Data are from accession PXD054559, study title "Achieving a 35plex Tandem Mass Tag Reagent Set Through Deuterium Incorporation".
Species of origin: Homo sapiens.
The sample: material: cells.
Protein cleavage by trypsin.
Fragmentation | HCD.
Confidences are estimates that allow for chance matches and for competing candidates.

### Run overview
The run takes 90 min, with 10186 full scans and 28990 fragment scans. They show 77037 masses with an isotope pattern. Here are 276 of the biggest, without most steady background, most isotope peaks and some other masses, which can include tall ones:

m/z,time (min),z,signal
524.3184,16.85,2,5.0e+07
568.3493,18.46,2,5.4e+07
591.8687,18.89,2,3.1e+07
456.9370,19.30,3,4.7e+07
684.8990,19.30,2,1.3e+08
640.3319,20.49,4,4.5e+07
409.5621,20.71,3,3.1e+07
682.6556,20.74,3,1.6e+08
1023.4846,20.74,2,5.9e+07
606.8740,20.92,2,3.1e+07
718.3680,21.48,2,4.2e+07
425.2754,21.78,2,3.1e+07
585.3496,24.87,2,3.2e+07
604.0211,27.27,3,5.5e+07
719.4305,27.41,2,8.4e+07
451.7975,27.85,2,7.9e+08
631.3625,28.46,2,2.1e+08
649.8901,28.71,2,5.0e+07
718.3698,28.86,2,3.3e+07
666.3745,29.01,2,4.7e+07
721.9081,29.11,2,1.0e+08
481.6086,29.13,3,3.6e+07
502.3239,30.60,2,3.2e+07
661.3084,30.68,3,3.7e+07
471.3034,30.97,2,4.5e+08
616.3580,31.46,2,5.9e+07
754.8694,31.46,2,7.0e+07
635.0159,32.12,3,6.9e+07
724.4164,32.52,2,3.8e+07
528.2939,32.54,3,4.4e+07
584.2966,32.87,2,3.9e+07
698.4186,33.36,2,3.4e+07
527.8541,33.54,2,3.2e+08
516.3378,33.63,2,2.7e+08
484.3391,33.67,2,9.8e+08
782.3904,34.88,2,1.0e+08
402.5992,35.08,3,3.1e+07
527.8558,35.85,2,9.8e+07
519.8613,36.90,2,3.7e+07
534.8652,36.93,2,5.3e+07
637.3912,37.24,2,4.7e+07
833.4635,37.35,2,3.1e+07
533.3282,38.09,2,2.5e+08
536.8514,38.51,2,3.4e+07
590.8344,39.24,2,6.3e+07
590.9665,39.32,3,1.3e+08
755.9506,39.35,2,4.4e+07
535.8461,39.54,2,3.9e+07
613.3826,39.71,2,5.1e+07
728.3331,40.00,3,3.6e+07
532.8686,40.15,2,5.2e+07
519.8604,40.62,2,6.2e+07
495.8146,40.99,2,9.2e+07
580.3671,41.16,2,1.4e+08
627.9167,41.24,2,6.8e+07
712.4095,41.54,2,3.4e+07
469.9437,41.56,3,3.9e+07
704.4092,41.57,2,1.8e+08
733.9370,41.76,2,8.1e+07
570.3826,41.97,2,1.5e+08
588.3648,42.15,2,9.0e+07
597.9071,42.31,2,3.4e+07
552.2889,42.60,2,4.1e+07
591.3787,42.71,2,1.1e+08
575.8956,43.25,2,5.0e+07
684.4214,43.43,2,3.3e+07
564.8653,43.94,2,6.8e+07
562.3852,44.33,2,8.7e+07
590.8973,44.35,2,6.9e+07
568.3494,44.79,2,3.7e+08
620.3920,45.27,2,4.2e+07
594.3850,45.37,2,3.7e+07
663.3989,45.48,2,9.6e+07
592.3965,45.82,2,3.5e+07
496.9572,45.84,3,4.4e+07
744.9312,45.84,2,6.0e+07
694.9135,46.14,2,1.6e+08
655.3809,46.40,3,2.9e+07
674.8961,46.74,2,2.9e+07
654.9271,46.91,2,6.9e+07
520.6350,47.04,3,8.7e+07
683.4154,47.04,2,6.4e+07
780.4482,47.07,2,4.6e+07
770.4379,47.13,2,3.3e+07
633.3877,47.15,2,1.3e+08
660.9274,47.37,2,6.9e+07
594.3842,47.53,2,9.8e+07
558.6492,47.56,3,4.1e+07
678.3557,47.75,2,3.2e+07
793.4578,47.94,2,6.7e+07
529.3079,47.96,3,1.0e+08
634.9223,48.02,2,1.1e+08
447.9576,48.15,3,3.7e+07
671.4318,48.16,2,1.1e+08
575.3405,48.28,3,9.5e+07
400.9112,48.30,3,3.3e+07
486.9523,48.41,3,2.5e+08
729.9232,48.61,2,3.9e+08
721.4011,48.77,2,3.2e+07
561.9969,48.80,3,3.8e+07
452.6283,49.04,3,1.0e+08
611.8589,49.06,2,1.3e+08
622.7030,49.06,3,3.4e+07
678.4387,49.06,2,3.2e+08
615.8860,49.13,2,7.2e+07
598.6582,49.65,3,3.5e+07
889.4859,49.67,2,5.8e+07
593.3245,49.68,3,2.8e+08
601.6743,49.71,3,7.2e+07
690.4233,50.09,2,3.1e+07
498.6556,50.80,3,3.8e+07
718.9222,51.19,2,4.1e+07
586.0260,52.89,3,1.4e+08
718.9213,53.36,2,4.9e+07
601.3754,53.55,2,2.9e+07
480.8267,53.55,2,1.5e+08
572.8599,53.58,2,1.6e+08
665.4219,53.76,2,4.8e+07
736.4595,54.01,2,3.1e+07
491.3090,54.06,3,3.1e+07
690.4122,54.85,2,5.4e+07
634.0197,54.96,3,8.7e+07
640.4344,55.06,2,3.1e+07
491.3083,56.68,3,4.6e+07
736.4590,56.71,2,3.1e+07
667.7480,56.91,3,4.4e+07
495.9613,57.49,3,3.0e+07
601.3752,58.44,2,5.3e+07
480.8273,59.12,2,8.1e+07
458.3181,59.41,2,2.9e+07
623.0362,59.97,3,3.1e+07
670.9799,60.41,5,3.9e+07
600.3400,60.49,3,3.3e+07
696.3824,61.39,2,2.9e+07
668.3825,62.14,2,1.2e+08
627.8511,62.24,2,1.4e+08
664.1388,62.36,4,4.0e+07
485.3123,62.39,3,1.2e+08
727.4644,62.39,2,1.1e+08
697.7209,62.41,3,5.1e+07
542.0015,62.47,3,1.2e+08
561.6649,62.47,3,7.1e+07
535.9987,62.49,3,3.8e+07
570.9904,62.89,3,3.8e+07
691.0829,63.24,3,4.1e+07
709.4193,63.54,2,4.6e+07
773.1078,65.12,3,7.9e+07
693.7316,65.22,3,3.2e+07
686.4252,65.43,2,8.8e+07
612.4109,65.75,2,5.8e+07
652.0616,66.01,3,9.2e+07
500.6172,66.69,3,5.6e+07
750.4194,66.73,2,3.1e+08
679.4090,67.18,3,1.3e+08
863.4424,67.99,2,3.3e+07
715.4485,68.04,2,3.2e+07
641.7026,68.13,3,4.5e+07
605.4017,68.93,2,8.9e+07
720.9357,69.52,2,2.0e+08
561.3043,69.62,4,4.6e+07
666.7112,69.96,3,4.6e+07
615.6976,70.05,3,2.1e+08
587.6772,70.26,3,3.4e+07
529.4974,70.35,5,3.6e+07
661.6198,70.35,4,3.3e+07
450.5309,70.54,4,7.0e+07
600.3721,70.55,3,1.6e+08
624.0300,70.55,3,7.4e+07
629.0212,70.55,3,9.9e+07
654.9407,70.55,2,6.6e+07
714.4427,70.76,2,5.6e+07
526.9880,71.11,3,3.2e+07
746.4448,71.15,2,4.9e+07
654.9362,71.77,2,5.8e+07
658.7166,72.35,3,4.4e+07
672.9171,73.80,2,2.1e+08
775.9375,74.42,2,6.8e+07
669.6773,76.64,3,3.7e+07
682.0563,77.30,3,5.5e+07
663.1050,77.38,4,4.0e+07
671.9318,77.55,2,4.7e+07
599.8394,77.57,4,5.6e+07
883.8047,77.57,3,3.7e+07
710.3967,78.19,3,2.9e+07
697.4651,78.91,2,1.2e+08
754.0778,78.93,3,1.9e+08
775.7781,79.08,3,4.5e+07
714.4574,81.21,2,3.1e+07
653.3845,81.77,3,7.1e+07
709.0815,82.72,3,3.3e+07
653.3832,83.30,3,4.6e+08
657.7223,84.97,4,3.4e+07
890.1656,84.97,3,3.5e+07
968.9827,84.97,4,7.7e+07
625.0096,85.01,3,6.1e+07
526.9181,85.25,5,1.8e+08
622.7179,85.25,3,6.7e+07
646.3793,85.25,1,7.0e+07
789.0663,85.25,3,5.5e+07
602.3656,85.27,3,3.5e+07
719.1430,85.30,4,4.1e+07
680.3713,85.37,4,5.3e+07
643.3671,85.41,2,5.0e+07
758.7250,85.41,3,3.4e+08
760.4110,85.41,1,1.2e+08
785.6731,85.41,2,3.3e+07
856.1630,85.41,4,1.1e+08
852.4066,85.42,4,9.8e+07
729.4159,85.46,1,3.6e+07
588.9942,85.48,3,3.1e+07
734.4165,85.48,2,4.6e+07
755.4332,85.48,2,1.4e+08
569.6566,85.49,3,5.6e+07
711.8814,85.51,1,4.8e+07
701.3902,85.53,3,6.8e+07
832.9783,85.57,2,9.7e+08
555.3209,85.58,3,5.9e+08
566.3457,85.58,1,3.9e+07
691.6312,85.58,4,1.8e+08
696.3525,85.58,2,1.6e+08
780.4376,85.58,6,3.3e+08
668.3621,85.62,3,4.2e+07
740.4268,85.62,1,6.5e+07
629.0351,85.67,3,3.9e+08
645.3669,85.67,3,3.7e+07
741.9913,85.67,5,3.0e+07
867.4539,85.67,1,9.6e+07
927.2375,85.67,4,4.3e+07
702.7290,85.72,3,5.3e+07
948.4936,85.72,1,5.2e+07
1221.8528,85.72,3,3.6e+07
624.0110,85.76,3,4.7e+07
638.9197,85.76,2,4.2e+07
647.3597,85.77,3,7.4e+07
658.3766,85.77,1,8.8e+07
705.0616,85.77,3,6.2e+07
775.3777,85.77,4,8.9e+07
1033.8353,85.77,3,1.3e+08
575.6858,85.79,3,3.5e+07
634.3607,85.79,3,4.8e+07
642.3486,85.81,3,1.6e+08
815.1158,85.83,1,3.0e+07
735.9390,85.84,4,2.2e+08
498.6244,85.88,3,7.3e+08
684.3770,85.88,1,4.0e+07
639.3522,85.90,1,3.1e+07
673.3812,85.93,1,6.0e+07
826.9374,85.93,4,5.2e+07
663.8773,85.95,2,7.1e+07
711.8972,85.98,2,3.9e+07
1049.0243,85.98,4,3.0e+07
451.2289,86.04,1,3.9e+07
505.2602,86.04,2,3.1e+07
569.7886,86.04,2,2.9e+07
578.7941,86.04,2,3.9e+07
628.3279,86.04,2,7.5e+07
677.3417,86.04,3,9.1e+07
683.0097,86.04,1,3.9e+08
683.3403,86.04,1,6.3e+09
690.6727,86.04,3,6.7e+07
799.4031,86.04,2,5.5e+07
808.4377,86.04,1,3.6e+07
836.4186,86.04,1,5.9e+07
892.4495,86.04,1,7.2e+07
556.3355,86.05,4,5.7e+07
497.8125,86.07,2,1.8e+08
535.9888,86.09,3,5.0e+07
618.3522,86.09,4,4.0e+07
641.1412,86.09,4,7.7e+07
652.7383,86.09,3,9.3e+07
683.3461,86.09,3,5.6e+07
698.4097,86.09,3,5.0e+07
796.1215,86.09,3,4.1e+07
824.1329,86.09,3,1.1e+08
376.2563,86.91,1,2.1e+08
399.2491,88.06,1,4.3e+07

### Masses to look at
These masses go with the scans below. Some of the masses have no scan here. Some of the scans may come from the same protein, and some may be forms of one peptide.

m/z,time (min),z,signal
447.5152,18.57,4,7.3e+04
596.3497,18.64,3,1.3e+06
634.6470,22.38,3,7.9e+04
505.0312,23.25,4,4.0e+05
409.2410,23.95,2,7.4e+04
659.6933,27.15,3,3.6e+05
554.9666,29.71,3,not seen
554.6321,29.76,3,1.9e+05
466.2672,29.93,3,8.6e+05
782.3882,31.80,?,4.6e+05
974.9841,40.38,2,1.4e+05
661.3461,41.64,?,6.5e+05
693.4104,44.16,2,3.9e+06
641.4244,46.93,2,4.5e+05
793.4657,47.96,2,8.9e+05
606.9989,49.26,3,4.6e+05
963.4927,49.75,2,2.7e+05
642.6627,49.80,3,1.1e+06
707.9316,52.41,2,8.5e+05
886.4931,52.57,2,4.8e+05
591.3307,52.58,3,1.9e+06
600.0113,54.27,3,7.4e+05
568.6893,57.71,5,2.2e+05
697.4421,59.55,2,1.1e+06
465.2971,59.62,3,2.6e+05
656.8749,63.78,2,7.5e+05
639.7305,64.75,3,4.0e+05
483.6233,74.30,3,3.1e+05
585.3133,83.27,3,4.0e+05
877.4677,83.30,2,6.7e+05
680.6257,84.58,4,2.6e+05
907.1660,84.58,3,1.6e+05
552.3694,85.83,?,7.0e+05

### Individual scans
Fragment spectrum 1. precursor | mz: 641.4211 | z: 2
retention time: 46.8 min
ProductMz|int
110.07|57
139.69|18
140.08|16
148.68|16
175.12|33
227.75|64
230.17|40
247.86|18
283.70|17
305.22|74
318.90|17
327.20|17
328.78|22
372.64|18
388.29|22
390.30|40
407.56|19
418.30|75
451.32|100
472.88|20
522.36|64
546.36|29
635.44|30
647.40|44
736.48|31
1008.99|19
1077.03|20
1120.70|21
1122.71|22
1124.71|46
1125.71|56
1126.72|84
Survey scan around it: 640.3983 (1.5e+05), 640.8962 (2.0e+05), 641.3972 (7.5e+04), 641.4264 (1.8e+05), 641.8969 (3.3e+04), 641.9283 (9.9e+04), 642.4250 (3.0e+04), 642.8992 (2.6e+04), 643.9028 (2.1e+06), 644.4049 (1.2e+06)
Peak assignments: -
Plausible peptides: no confident match

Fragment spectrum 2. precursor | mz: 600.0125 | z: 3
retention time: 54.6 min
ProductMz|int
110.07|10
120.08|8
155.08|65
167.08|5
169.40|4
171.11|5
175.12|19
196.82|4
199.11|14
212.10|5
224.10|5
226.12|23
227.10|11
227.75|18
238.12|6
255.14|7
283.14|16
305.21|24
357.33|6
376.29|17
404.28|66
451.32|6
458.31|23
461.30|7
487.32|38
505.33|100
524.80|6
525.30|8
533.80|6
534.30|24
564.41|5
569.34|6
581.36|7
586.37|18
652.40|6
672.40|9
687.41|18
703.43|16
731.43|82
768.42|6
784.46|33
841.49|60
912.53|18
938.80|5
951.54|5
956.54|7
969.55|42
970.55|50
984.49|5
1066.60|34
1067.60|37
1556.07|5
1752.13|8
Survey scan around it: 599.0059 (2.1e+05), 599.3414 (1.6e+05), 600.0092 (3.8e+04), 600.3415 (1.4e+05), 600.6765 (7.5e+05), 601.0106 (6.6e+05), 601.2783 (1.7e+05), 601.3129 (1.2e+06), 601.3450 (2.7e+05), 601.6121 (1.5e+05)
Peak assignments: 175.12: y1 +R, 458.31: y4 +GLL, 586.37: y5 +Q, 687.41: y6 +T, 784.46: y7 +P, 841.49: y8 +G, 912.53: y9 +A, 969.55: y10 +G, 1066.60: y11 +P, 533.80: y11++, 404.28: b1 +[TMTpro]-V, 505.33: b2 +T, 731.43: b4 +PE, 956.54: b7 +PGA, 569.34: y5-NH3, 951.54: y10-H2O, 524.80: y11-H2O++, 487.32: b2-H2O, 376.29: a1, 703.43: a4, 155.08: int. PG, 171.11: int. GL, 199.11: int. TP, 226.12: int. PGA, 227.10: int. PE, 283.14: int. PGAG, 305.21: intact tag, 525.30: y11-H2O++ isotope, 534.30: y11++ isotope, 970.55: y10 isotope, 1067.60: y11 isotope
Plausible peptides: {"[TMTpro]-VTPEPGAGPTQGLLR selected as M+1": "almost certain, 99%"}
From: Transcriptional repressor p66-alpha (GATAD2A, Q86YP4)

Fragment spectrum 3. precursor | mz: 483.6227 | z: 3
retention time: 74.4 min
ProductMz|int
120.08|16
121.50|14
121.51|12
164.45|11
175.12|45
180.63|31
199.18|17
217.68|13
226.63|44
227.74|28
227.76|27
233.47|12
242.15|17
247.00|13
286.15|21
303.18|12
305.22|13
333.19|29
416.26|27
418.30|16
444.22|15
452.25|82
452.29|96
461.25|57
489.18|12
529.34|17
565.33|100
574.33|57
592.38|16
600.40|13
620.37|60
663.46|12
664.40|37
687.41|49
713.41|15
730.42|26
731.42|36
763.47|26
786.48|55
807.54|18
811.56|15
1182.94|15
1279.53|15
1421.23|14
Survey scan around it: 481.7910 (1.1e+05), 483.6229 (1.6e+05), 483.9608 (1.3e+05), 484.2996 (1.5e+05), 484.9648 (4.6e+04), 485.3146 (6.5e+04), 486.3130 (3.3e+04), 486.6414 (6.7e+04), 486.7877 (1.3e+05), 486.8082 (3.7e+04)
Peak assignments: 175.12: y1 +R, 303.18: y2 +Q, 416.26: y3 +I, 529.34: y4 +L, 730.42: y6 +NS, 452.29: b1 +[TMTpro]-F, 620.37: b3 +PA, 286.15: y2-NH3, 713.41: y6-NH3, 592.38: a3, 120.08: immonium F, 305.22: intact tag
Plausible peptides: {"[TMTpro]-FPAVNSLIQR": "almost certain, 99%"}
From: Golgi SNAP receptor complex member 1 (GOSR1, O95249)

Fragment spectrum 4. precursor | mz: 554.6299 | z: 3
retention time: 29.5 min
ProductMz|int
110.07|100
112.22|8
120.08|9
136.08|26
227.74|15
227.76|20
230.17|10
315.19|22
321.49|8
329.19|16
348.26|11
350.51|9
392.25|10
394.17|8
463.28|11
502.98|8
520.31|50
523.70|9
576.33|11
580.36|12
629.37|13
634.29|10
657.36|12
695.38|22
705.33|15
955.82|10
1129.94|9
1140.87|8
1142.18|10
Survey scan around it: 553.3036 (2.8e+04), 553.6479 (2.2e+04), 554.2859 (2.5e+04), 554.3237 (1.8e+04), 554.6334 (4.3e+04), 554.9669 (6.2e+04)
Peak assignments: 580.36: y2 +EK[TMTpro], 695.38: y3 +D, 463.28: b2 +[TMTpro]-AS, 520.31: b3 +G, 657.36: b4 +H, 329.19: b4++, 348.26: a1, 629.37: a4, 110.07: immonium H, 120.08: immonium F, 136.08: immonium Y
Plausible peptides: {"[TMTpro]-ASGHYFDEK[TMTpro]": "highly likely, 95%"}
From: Pre-mRNA cleavage complex 2 protein Pcf11 (PCF11, O94913)

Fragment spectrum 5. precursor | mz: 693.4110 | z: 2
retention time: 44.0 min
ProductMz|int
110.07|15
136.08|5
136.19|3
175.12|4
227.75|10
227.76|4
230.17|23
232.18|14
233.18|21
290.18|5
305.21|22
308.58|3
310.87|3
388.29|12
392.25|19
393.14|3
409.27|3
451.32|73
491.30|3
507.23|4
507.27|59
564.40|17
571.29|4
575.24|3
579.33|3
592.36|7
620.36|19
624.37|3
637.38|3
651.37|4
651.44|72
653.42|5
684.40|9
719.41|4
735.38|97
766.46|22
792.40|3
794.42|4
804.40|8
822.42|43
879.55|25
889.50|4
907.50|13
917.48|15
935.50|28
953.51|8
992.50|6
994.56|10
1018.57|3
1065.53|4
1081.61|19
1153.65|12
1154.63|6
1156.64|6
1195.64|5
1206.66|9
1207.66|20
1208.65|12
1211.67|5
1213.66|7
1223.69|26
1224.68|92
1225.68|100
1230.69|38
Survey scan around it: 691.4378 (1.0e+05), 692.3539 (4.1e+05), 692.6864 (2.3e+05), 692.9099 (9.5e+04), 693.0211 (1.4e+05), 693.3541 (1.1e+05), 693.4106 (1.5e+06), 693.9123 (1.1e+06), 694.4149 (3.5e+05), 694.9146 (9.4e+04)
Peak assignments: 451.32: y1 +K[TMTpro], 564.40: y2 +L, 651.44: y3 +S, 766.46: y4 +D, 879.55: y5 +L, 392.25: b1 +[TMTpro]-S, 507.27: b2 +D, 620.36: b3 +L, 735.38: b4 +D, 822.42: b5 +S, 935.50: b6 +L, 804.40: b5-H2O, 917.48: b6-H2O, 592.36: a3, 907.50: a6, 305.21: intact tag
Plausible peptides: {"[TMTpro]-SDLDSLK[TMTpro]": "almost certain, 99%"}
From: Triokinase/FMN cyclase (TKFC, Q3LXA3)

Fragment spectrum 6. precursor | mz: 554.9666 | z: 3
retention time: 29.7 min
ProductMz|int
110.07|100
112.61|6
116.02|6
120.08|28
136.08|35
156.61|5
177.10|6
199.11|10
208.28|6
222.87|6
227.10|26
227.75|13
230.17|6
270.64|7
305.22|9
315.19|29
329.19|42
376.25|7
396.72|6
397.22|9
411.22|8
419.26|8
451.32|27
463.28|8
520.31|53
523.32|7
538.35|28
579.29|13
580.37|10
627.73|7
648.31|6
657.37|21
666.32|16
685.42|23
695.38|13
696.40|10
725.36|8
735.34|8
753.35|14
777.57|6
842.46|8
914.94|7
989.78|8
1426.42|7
Peak assignments: 451.32: y1 +K[TMTpro], 580.37: y2 +E, 695.38: y3 +D, 842.46: y4 +F, 376.25: b1 +[TMTpro]-A, 463.28: b2 +S, 520.31: b3 +G, 657.37: b4 +H, 329.19: b4++, 110.07: immonium H, 120.08: immonium F, 136.08: immonium Y, 305.22: intact tag
Plausible peptides: {"[TMTpro]-ASGHYFDEK[TMTpro] selected as M+1": "almost certain, 99%"}
From: Pre-mRNA cleavage complex 2 protein Pcf11 (PCF11, O94913)

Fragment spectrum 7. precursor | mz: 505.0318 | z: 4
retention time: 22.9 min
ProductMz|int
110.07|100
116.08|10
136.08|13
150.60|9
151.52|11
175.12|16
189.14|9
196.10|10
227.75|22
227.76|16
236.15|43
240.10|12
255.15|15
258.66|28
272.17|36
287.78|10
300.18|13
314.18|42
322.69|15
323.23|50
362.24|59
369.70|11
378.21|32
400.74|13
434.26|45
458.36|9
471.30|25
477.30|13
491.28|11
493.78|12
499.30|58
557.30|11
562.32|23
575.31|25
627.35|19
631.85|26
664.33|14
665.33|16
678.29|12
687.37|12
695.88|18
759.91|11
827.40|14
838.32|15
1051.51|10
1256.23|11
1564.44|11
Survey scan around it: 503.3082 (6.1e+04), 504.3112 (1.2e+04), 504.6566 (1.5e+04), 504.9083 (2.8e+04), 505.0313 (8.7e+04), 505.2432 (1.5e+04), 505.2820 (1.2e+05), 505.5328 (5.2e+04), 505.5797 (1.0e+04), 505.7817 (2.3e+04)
Peak assignments: 175.12: y1 +R, 272.17: y2 +P, 631.85: y8++, 695.88: y9++ +Q, 759.91: y10++ +Q, 499.30: b2 +[TMTpro]-HG, 627.35: b3 +Q, 314.18: b3++, 378.21: b4++ +Q, 255.15: y2-NH3, 687.37: y9-NH3++, 369.70: b4-NH3++, 471.30: a2, 110.07: immonium H
Plausible peptides: {"[TMTpro]-HGQQC[Carbamidomethyl]LK[TMTpro]MPGPR": "more likely than not, 80%", "[TMTpro]-GHQQC[Carbamidomethyl]LK[TMTpro]MPGPR": "less likely, 10%"}
From: Anoctamin-2 (ANO2, Q9NQ90), if the peptide is right

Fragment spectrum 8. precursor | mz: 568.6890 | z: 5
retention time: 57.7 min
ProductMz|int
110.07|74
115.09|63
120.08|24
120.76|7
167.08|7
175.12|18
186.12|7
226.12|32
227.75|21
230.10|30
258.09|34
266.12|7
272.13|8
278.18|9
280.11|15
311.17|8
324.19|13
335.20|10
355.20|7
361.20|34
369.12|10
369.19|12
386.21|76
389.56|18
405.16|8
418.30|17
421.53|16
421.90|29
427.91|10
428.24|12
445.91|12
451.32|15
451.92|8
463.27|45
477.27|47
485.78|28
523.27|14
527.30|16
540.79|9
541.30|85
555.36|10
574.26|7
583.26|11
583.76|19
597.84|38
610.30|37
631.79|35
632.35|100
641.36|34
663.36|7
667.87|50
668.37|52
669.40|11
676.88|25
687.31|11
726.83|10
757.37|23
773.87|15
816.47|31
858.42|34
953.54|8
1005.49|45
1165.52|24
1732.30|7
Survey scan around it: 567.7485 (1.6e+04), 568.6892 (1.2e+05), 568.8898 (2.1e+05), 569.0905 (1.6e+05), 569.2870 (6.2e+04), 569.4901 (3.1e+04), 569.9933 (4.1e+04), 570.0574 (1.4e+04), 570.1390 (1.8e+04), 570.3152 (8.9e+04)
Peak assignments: 175.12: y1 +R, 386.21: y3 +PN, 523.27: y4 +H, 610.30: y5 +S, 757.37: y6 +F, 858.42: y7 +T, 1005.49: y8 +F, 1165.52: y9 +C[Carbamidomethyl], 583.26: y9++, 631.79: y10++ +P, 421.53: y10+++, 418.30: b1 +[TMTpro]-L, 555.36: b2 +H, 278.18: b2++, 669.40: b3 +N, 335.20: b3++, 816.47: b4 +F, 953.54: b5 +H, 477.27: b5++, 541.30: b6++ +Q, 361.20: b6+++, 597.84: b7++ +L, 641.36: b8++ +S, 427.91: b8+++, 676.88: b9++ +A, 272.13: y2-NH3, 369.19: y3-NH3, 574.26: y9-H2O++, 687.31: y11-NH3++, 632.35: b8-H2O++, 667.87: b9-H2O++, 668.37: b9-NH3++, 226.12: int. PQ, 230.10: int. PC[Carbamidomethyl]-CO, 258.09: int. PC[Carbamidomethyl], 266.12: int. HQ, 405.16: int. PC[Carbamidomethyl]F, 110.07: immonium H, 120.08: immonium F, 428.24: b8+++ isotope
Plausible peptides: {"[TMTpro]-LHNFHQLSAPQPC[Carbamidomethyl]FTFSHPNR": "almost certain, 99%"}
From: Protein arginine N-methyltransferase 5 (PRMT5, O14744)

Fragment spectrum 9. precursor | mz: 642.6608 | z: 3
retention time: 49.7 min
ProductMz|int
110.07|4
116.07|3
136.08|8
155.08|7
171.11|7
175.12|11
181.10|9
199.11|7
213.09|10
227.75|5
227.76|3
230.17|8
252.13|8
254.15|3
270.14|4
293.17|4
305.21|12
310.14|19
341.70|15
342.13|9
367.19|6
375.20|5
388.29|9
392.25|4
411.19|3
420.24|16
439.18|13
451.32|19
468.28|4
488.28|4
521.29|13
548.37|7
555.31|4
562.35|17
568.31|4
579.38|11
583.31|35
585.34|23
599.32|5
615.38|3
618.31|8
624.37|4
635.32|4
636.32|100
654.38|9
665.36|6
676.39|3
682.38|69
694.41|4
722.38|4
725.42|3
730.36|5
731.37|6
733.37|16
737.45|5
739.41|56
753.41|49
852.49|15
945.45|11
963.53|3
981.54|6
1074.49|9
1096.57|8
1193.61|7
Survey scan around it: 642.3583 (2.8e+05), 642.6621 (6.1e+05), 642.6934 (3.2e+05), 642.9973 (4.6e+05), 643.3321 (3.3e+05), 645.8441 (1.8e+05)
Peak assignments: 175.12: y1 +R, 375.20: y3 +AE, 488.28: y4 +L, 585.34: y5 +P, 293.17: y5++, 341.70: y6++ +P, 739.41: y7 +G, 852.49: y8 +L, 981.54: y9 +E, 1096.57: y10 +D, 1193.61: y11 +P, 392.25: b1 +[TMTpro]-S, 521.29: b2 +E, 636.32: b3 +D, 733.37: b4 +P, 945.45: b6 +PD, 1074.49: b7 +E, 568.31: y5-NH3, 665.36: y6-NH3, 722.38: y7-NH3, 963.53: y9-H2O, 618.31: b3-H2O, 155.08: int. GP, 171.11: int. LG, 213.09: int. DP, 252.13: int. GPP, 310.14: int. DPP, 342.13: int. EDP, 439.18: int. EDPP, 305.21: intact tag
Plausible peptides: {"[TMTpro]-SEDPPDELGPPLAER": "highly likely, 90%"}
From: GrpE protein homolog 2, mitochondrial (GRPEL2, Q8TAA5)

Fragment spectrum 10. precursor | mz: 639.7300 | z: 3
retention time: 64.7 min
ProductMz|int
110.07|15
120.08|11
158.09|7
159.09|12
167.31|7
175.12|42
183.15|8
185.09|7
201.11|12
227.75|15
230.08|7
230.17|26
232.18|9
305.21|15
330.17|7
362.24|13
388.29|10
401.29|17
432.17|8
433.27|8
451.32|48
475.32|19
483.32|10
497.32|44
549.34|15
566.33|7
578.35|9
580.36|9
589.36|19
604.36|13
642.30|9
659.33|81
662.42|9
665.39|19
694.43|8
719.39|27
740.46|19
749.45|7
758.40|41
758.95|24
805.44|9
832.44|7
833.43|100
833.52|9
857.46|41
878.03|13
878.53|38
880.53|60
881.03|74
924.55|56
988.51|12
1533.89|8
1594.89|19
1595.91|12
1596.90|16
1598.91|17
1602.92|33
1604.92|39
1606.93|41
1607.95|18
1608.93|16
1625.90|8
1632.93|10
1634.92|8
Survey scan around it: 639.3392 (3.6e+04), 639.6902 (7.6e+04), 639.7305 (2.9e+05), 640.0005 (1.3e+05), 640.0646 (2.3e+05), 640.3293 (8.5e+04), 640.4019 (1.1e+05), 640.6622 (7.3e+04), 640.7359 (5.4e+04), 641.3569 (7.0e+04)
Peak assignments: 175.12: y1 +R, 401.29: y3 +LI, 740.46: y6 +PLE, 924.55: y8 +PS, 362.24: b1 +[TMTpro]-G, 433.27: b2 +A, 497.32: b4++ +QK[TMTpro], 589.36: b6++ +PS, 694.43: b8++ +PL, 758.95: b9++ +E, 158.09: y1-NH3, 580.36: b6-H2O++, 305.21: intact tag
Plausible peptides: {"[TMTpro]-GAQK[TMTpro]PSPLELIR": "almost certain, 99%"}
From: Putative monooxygenase p33MONOX (KIAA1191, Q96A73)

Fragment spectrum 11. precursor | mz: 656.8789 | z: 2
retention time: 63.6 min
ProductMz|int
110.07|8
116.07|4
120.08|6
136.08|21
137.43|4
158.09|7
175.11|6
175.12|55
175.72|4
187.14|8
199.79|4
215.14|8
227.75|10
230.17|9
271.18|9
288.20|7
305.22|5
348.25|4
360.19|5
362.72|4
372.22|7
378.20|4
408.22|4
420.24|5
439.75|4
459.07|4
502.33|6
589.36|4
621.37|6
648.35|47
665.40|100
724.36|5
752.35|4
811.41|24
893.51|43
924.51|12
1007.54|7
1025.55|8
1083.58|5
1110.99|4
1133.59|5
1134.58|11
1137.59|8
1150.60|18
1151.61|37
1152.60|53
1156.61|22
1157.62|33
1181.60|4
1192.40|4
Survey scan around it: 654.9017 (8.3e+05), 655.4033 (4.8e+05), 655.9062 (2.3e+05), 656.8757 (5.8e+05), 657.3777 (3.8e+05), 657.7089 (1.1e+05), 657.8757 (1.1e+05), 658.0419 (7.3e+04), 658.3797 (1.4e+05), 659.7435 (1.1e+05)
Peak assignments: 175.12: y1 +R, 288.20: y2 +I, 502.33: y4 +LT, 665.40: y5 +Y, 893.51: y7 +LD, 420.24: b1 +[TMTpro]-D, 648.35: b3 +LD, 811.41: b4 +Y, 924.51: b5 +L, 1025.55: b6 +T, 158.09: y1-NH3, 271.18: y2-NH3, 372.22: y3-NH3, 1007.54: b6-H2O, 187.14: int. LT-CO, 215.14: int. LT, 360.19: int. YLT-H2O, 378.20: int. YLT, 136.08: immonium Y, 305.22: intact tag
Plausible peptides: {"[TMTpro]-DLDYLTIR": "almost certain, 99%"}
From: Isoform 7 of 5-taurinomethyluridine-[tRNA] synthase subunit MTO1, mitochondrial (MTO1, Q9Y2Z2-6) (or a close relative)

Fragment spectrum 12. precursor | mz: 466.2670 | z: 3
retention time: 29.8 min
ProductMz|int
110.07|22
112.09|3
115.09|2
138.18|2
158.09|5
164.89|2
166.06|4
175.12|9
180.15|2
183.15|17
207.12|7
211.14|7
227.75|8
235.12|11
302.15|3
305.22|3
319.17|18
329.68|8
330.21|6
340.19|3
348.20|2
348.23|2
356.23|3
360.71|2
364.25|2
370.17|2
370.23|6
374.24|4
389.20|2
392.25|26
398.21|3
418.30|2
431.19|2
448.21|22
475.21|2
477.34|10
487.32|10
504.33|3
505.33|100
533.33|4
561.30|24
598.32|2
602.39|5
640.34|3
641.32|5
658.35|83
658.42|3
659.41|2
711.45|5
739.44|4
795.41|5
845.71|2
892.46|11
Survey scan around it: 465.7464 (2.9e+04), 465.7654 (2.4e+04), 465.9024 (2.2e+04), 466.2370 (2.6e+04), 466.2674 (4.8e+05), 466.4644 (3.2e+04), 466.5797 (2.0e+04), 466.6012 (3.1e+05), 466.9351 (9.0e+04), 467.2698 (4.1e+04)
Peak assignments: 175.12: y1 +R, 319.17: y3 +GS, 448.21: y4 +E, 561.30: y5 +L, 658.35: y6 +P, 329.68: y6++, 795.41: y7 +H, 398.21: y7++, 892.46: y8 +P, 392.25: b1 +[TMTpro]-S, 505.33: b2 +L, 602.39: b3 +P, 739.44: b4 +H, 370.23: b4++, 158.09: y1-NH3, 302.15: y3-NH3, 431.19: y4-NH3, 640.34: y6-H2O, 641.32: y6-NH3, 389.20: y7-H2O++, 487.32: b2-H2O, 364.25: a1, 477.34: a2, 711.45: a4, 183.15: int. LP-CO, 207.12: int. PH-CO, 211.14: int. LP, 235.12: int. PH, 340.19: int. PLE, 348.20: int. LPH, 110.07: immonium H, 112.09: immonium R-NH3, 305.22: intact tag
Plausible peptides: {"[TMTpro]-SLPHPLEGSR": "almost certain, 99%"}
From: Opioid growth factor receptor (OGFR, Q9NZT2)

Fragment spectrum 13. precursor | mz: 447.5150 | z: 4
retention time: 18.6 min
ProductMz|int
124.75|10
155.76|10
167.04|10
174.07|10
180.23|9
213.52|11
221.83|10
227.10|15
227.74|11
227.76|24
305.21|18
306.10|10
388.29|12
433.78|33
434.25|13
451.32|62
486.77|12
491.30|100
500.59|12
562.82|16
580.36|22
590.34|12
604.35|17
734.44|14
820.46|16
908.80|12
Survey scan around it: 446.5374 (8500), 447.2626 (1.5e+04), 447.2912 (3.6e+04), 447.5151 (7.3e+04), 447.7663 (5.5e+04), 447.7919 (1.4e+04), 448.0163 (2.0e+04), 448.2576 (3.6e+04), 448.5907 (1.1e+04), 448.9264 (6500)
Peak assignments: 451.32: y1 +K[TMTpro], 580.36: y2 +E, 434.25: b1 +[TMTpro]-E, 433.78: b2++ +K[TMTpro], 491.30: b3++ +D, 604.35: b5++ +PE, 227.10: int. PE, 305.21: intact tag
Plausible peptides: {"[TMTpro]-EK[TMTpro]DPEEK[TMTpro]": "almost certain, 98%"}
From: Histone deacetylase 1 (HDAC1, Q13547)

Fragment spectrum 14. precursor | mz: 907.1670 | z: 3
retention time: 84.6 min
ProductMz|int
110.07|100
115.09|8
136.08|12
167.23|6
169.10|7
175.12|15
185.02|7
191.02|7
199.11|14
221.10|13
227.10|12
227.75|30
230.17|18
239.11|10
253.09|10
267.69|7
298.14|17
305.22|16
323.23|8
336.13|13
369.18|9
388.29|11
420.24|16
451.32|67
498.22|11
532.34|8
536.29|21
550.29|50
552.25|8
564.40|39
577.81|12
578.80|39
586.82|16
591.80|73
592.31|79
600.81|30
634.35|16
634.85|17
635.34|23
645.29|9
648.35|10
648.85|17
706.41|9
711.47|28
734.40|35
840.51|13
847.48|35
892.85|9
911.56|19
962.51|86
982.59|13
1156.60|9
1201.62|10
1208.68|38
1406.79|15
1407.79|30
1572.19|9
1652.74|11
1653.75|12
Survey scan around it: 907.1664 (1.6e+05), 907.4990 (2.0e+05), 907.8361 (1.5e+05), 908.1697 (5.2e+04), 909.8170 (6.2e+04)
Peak assignments: 451.32: y1 +K[TMTpro], 564.40: y2 +L, 711.47: y3 +F, 840.51: y4 +E, 911.56: y5 +A, 982.59: y6 +A, 1208.68: y8 +PE, 1406.79: y10 +PT, 420.24: b1 +[TMTpro]-D, 635.34: b3 +NT, 734.40: b4 +V, 847.48: b5 +I, 962.51: b6 +D, 550.29: b7++ +H, 600.81: b8++ +T, 591.80: b8-H2O++, 648.35: b9-H2O++, 706.41: a4, 199.11: int. PT, 221.10: int. HT-H2O, 227.10: int. PE, 239.11: int. HT, 253.09: int. DH, 298.14: int. PEA, 369.18: int. PEAA, 498.22: int. PEAAE, 645.29: int. PEAAEF, 110.07: immonium H, 305.22: intact tag, 592.31: b8-H2O++ isotope
Plausible peptides: {"[TMTpro]-DNTVIDHTLPTPEAAEFLK[TMTpro]": "almost certain, 99%"}
From: Lysine-specific demethylase 4A (KDM4A, O75164)

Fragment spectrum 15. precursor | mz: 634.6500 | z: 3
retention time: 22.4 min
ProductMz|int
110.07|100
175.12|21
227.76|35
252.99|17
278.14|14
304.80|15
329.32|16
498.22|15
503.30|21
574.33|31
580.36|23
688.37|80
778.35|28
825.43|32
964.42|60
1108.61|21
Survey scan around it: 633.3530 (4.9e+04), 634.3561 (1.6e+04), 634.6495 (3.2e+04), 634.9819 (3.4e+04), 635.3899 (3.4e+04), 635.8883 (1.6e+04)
Peak assignments: 175.12: y1 +R, 503.30: y4 +TNL, 574.33: y5 +A, 688.37: y6 +N, 825.43: y7 +H, 778.35: b5, 964.42: b7 +AD, 110.07: immonium H
Plausible peptides: {"[TMTpro]-EDDGGADLHNATNLR": "almost certain, 99%"}
From: Uncharacterized protein KIAA0930 (KIAA0930, Q6ICG6)

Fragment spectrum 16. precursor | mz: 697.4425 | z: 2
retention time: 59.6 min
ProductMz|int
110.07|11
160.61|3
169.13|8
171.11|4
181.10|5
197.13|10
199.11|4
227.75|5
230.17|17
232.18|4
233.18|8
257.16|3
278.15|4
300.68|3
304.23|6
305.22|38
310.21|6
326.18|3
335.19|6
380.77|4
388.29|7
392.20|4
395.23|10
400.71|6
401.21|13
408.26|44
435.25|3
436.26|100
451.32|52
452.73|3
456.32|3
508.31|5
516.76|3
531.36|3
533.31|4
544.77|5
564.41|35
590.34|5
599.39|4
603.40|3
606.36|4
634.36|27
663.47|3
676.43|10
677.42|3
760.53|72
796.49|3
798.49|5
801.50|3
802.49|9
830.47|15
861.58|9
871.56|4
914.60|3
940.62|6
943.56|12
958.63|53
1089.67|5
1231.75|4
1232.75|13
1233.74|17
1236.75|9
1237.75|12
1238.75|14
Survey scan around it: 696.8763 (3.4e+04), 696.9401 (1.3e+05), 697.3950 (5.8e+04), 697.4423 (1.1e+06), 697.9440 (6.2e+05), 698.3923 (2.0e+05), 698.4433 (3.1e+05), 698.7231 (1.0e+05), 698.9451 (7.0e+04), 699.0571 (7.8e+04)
Peak assignments: 451.32: y1 +K[TMTpro], 564.41: y2 +I, 663.47: y3 +V, 760.53: y4 +P, 380.77: y4++, 861.58: y5 +T, 958.63: y6 +P, 436.26: b1 +[TMTpro]-M, 533.31: b2 +P, 634.36: b3 +T, 830.47: b5 +PV, 943.56: b6 +I, 940.62: y6-H2O, 408.26: a1, 606.36: a3, 169.13: int. PV-CO, 171.11: int. PT-CO, 181.10: int. PT-H2O, 197.13: int. PV, 199.11: int. PT, 310.21: int. PVI, 395.23: int. PTPV, 508.31: int. PTPVI, 305.22: intact tag
Plausible peptides: {"[TMTpro]-MPTPVIK[TMTpro]": "almost certain, 99%"}
From: Fumarate hydratase, mitochondrial (FH, P07954)

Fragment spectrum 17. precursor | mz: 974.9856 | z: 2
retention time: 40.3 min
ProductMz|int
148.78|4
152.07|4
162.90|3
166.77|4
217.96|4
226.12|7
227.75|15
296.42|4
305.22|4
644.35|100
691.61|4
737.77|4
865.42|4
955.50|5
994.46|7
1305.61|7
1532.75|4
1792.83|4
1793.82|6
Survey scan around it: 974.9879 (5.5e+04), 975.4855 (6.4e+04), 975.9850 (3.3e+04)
Peak assignments: 644.35: y5, 955.50: y8 +PVD, 865.42: b5, 994.46: b6 +E, 1305.61: b9 +PVD, 226.12: int. PQ
Plausible peptides: {"[TMTpro]-SSQEEEPVDPQLMR": "about even, 60%"}
From: Pre-B-cell leukemia transcription factor 2 (PBX2, P40425), if the peptide is right

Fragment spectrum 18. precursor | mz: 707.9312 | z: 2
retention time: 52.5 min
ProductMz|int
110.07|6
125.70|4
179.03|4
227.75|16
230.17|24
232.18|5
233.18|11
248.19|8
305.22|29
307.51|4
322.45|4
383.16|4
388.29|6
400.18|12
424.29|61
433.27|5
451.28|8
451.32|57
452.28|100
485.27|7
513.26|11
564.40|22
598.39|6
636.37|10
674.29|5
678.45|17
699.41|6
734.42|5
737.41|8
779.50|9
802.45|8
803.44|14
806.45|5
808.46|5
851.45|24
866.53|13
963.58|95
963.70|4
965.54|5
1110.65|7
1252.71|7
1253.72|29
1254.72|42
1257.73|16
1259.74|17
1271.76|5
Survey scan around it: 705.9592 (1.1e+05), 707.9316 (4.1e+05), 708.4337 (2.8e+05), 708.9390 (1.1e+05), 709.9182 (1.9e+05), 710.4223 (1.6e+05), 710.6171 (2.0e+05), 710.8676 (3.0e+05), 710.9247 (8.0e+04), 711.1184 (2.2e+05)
Peak assignments: 451.32: y1 +K[TMTpro], 564.40: y2 +I, 678.45: y3 +N, 779.50: y4 +T, 866.53: y5 +S, 963.58: y6 +P, 452.28: b1 +[TMTpro]-F, 636.37: b3 +PS, 737.41: b4 +T, 851.45: b5 +N, 424.29: a1, 699.41: p-NH3++, 400.18: int. PSTN, 513.26: int. PSTNI, 305.22: intact tag
Plausible peptides: {"[TMTpro]-FPSTNIK[TMTpro]": "almost certain, 99%"}
From: Forkhead box protein K2 (FOXK2, Q01167)

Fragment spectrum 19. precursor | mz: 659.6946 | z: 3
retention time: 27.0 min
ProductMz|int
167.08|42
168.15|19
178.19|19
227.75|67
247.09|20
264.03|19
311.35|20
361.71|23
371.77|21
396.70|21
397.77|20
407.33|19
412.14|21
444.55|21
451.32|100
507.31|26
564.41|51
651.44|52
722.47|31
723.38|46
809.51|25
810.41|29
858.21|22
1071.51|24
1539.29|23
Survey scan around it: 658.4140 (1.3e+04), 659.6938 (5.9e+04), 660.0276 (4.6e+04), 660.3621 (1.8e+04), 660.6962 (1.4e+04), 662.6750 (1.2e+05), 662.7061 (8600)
Peak assignments: 451.32: y1 +K[TMTpro], 564.41: y2 +L, 651.44: y3 +S, 722.47: y4 +A, 809.51: y5 +S, 507.31: b2 +[TMTpro]-TT, 723.38: b4 +SE, 1071.51: b8
Plausible peptides: {"[TMTpro]-TTSESSSSPSASLK[TMTpro]": "almost certain, 99%"}
From: Integrator complex subunit 12 (INTS12, Q96CB8)

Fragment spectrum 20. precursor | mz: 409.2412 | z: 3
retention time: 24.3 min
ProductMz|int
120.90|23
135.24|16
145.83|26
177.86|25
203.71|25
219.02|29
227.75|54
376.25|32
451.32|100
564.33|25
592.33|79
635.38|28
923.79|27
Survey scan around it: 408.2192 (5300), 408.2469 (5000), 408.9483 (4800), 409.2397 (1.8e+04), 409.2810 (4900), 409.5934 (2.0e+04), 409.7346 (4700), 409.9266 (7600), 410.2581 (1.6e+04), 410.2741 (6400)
Peak assignments: -
Plausible peptides: unassigned

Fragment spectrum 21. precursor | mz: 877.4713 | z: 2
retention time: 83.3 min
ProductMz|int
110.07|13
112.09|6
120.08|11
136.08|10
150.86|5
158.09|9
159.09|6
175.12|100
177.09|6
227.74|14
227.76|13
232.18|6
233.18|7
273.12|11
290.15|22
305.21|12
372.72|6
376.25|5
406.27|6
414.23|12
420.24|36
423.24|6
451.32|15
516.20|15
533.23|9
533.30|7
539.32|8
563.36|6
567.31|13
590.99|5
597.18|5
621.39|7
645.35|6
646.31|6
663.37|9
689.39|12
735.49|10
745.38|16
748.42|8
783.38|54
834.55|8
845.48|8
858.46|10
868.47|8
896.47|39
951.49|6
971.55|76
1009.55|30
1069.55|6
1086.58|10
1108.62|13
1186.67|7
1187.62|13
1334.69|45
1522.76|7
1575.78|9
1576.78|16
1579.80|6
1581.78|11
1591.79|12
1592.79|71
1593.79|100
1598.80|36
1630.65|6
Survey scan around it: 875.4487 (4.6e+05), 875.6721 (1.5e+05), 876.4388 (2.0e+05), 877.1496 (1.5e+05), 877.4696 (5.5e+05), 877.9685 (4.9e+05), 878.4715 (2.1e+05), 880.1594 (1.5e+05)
Peak assignments: 175.12: y1 +R, 290.15: y2 +D, 533.23: y4 +NE, 646.31: y5 +I, 745.38: y6 +V, 858.46: y7 +I, 971.55: y8 +L, 1086.58: y9 +D, 1187.62: y10 +T, 1334.69: y11 +F, 420.24: b1 +[TMTpro]-D, 567.31: b2 +F, 783.38: b4 +TD, 896.47: b5 +L, 1009.55: b6 +I, 1108.62: b7 +V, 1579.80: b11, 158.09: y1-NH3, 273.12: y2-NH3, 516.20: y4-NH3, 1069.55: y9-NH3, 539.32: a2, 868.47: p-H2O++, 112.09: immonium R-NH3, 120.08: immonium F, 305.21: intact tag
Plausible peptides: {"[TMTpro]-DFTDLIVINEDR": "almost certain, 99%"}
From: Ribosome production factor 1 (RPF1, Q9H9Y2)

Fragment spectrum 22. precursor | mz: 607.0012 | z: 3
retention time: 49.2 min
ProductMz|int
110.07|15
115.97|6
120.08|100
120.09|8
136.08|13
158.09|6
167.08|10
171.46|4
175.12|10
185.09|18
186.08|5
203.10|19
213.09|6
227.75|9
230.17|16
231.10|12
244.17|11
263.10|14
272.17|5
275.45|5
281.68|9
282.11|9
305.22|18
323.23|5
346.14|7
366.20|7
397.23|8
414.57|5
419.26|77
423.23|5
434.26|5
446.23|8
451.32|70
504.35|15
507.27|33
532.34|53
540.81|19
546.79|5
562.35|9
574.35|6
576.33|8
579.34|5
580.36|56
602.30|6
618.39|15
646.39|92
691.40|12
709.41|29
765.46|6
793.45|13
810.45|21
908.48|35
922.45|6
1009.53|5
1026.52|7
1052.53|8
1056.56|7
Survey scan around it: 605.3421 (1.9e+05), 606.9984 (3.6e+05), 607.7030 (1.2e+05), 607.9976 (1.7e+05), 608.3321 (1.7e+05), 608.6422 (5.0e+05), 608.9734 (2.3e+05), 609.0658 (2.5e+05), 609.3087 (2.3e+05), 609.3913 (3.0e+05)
Peak assignments: 451.32: y1 +K[TMTpro], 580.36: y2 +E, 709.41: y3 +E, 810.45: y4 +T, 419.26: b1 +[TMTpro]-N, 532.34: b2 +L, 646.39: b3 +N, 793.45: b4 +F, 908.48: b5 +D, 1009.53: b6 +T, 562.35: y2-H2O, 281.68: y2-H2O++, 691.40: y3-H2O, 504.35: a2, 618.39: a3, 765.46: a4, 185.09: int. TT-H2O, 203.10: int. TT, 213.09: int. TE-H2O, 231.10: int. TE, 263.10: int. FD, 120.08: immonium F, 305.22: intact tag
Plausible peptides: {"[TMTpro]-NLNFDTTEEK[TMTpro]": "highly likely, 90%"}
From: Probable RNA-binding protein 19 (RBM19, Q9Y4C8)

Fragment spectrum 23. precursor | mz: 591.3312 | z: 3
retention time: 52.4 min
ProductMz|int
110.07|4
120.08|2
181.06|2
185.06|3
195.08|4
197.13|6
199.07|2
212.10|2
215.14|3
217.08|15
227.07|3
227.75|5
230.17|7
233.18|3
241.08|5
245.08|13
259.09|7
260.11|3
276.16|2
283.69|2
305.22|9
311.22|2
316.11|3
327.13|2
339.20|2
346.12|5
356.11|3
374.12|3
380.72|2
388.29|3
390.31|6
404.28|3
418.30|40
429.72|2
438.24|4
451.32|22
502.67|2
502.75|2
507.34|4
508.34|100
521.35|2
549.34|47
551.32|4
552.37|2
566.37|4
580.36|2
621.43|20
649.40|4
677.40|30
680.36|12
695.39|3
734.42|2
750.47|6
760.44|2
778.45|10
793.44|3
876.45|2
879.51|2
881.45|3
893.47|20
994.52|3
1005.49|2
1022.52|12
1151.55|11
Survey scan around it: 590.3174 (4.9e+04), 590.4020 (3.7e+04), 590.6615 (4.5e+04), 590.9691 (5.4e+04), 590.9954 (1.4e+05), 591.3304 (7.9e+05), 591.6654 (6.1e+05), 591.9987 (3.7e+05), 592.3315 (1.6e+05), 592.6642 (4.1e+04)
Peak assignments: 451.32: y1 +K[TMTpro], 508.34: y2 +G, 621.43: y3 +I, 311.22: y3++, 750.47: y4 +E, 879.51: y5 +E, 418.30: b1 +[TMTpro]-I, 549.34: b2 +M, 677.40: b3 +Q, 778.45: b4 +T, 893.47: b5 +D, 1022.52: b6 +E, 1151.55: b7 +E, 760.44: b4-H2O, 876.45: b5-NH3, 1005.49: b6-NH3, 390.31: a1, 521.35: a2, 649.40: a3, 994.52: a6, 199.07: int. TD-H2O, 217.08: int. TD, 227.07: int. DE-H2O, 241.08: int. EE-H2O, 245.08: int. DE, 259.09: int. EE, 260.11: int. MQ, 346.12: int. TDE, 356.11: int. DEE-H2O, 374.12: int. DEE, 305.22: intact tag
Plausible peptides: {"[TMTpro]-IMQTDEEIGK[TMTpro]": "almost certain, 99%"}
From: Dr1-associated corepressor (DRAP1, Q14919)

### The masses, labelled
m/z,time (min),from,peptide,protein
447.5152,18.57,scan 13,[TMTpro]-EK[TMTpro]DPEEK[TMTpro],HDAC1
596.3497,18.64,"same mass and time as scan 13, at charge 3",[TMTpro]-EK[TMTpro]DPEEK[TMTpro],HDAC1
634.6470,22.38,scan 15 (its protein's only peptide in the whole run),[TMTpro]-EDDGGADLHNATNLR,KIAA0930 (rests on one peptide)
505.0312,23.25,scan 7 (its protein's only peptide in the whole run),[TMTpro]-HGQQC[Carbamidomethyl]LK[TMTpro]MPGPR (uncertain),"ANO2, if the peptide is right (rests on one peptide)"
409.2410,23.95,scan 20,unknown,-
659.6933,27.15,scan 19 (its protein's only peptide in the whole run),[TMTpro]-TTSESSSSPSASLK[TMTpro],INTS12 (rests on one peptide)
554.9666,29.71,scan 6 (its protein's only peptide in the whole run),[TMTpro]-ASGHYFDEK[TMTpro] selected as M+1,PCF11 (rests on one peptide)
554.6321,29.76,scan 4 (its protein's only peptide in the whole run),[TMTpro]-ASGHYFDEK[TMTpro],PCF11 (rests on one peptide)
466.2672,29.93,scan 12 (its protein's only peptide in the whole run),[TMTpro]-SLPHPLEGSR,OGFR (rests on one peptide)
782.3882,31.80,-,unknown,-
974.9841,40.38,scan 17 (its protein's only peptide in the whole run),[TMTpro]-SSQEEEPVDPQLMR (uncertain),"PBX2, if the peptide is right (rests on one peptide)"
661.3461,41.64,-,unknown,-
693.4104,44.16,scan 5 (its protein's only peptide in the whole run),[TMTpro]-SDLDSLK[TMTpro],TKFC (rests on one peptide)
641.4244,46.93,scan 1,unknown,-
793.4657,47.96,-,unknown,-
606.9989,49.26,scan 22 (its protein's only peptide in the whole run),[TMTpro]-NLNFDTTEEK[TMTpro],RBM19 (rests on one peptide)
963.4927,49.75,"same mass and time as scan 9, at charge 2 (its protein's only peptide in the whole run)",[TMTpro]-SEDPPDELGPPLAER,GRPEL2 (rests on one peptide)
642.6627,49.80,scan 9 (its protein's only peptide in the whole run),[TMTpro]-SEDPPDELGPPLAER,GRPEL2 (rests on one peptide)
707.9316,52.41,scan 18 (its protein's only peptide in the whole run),[TMTpro]-FPSTNIK[TMTpro],FOXK2 (rests on one peptide)
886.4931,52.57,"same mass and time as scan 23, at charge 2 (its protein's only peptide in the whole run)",[TMTpro]-IMQTDEEIGK[TMTpro],DRAP1 (rests on one peptide)
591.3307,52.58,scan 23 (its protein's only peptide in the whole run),[TMTpro]-IMQTDEEIGK[TMTpro],DRAP1 (rests on one peptide)
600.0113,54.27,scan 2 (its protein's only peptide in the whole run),[TMTpro]-VTPEPGAGPTQGLLR selected as M+1,GATAD2A (rests on one peptide)
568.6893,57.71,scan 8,[TMTpro]-LHNFHQLSAPQPC[Carbamidomethyl]FTFSHPNR,PRMT5
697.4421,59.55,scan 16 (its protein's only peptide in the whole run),[TMTpro]-MPTPVIK[TMTpro],FH (rests on one peptide)
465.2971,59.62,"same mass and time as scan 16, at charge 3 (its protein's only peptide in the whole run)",[TMTpro]-MPTPVIK[TMTpro],FH (rests on one peptide)
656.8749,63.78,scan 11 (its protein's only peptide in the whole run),[TMTpro]-DLDYLTIR,MTO1 (or a close relative) (rests on one peptide)
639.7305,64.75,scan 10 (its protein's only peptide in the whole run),[TMTpro]-GAQK[TMTpro]PSPLELIR,KIAA1191 (rests on one peptide)
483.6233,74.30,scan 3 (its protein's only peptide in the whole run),[TMTpro]-FPAVNSLIQR,GOSR1 (rests on one peptide)
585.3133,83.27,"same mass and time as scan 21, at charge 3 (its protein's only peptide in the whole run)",[TMTpro]-DFTDLIVINEDR,RPF1 (rests on one peptide)
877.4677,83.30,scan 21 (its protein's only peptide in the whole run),[TMTpro]-DFTDLIVINEDR,RPF1 (rests on one peptide)
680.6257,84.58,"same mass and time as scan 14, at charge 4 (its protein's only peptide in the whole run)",[TMTpro]-DNTVIDHTLPTPEAAEFLK[TMTpro],KDM4A (rests on one peptide)
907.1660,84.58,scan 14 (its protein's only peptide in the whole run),[TMTpro]-DNTVIDHTLPTPEAAEFLK[TMTpro],KDM4A (rests on one peptide)
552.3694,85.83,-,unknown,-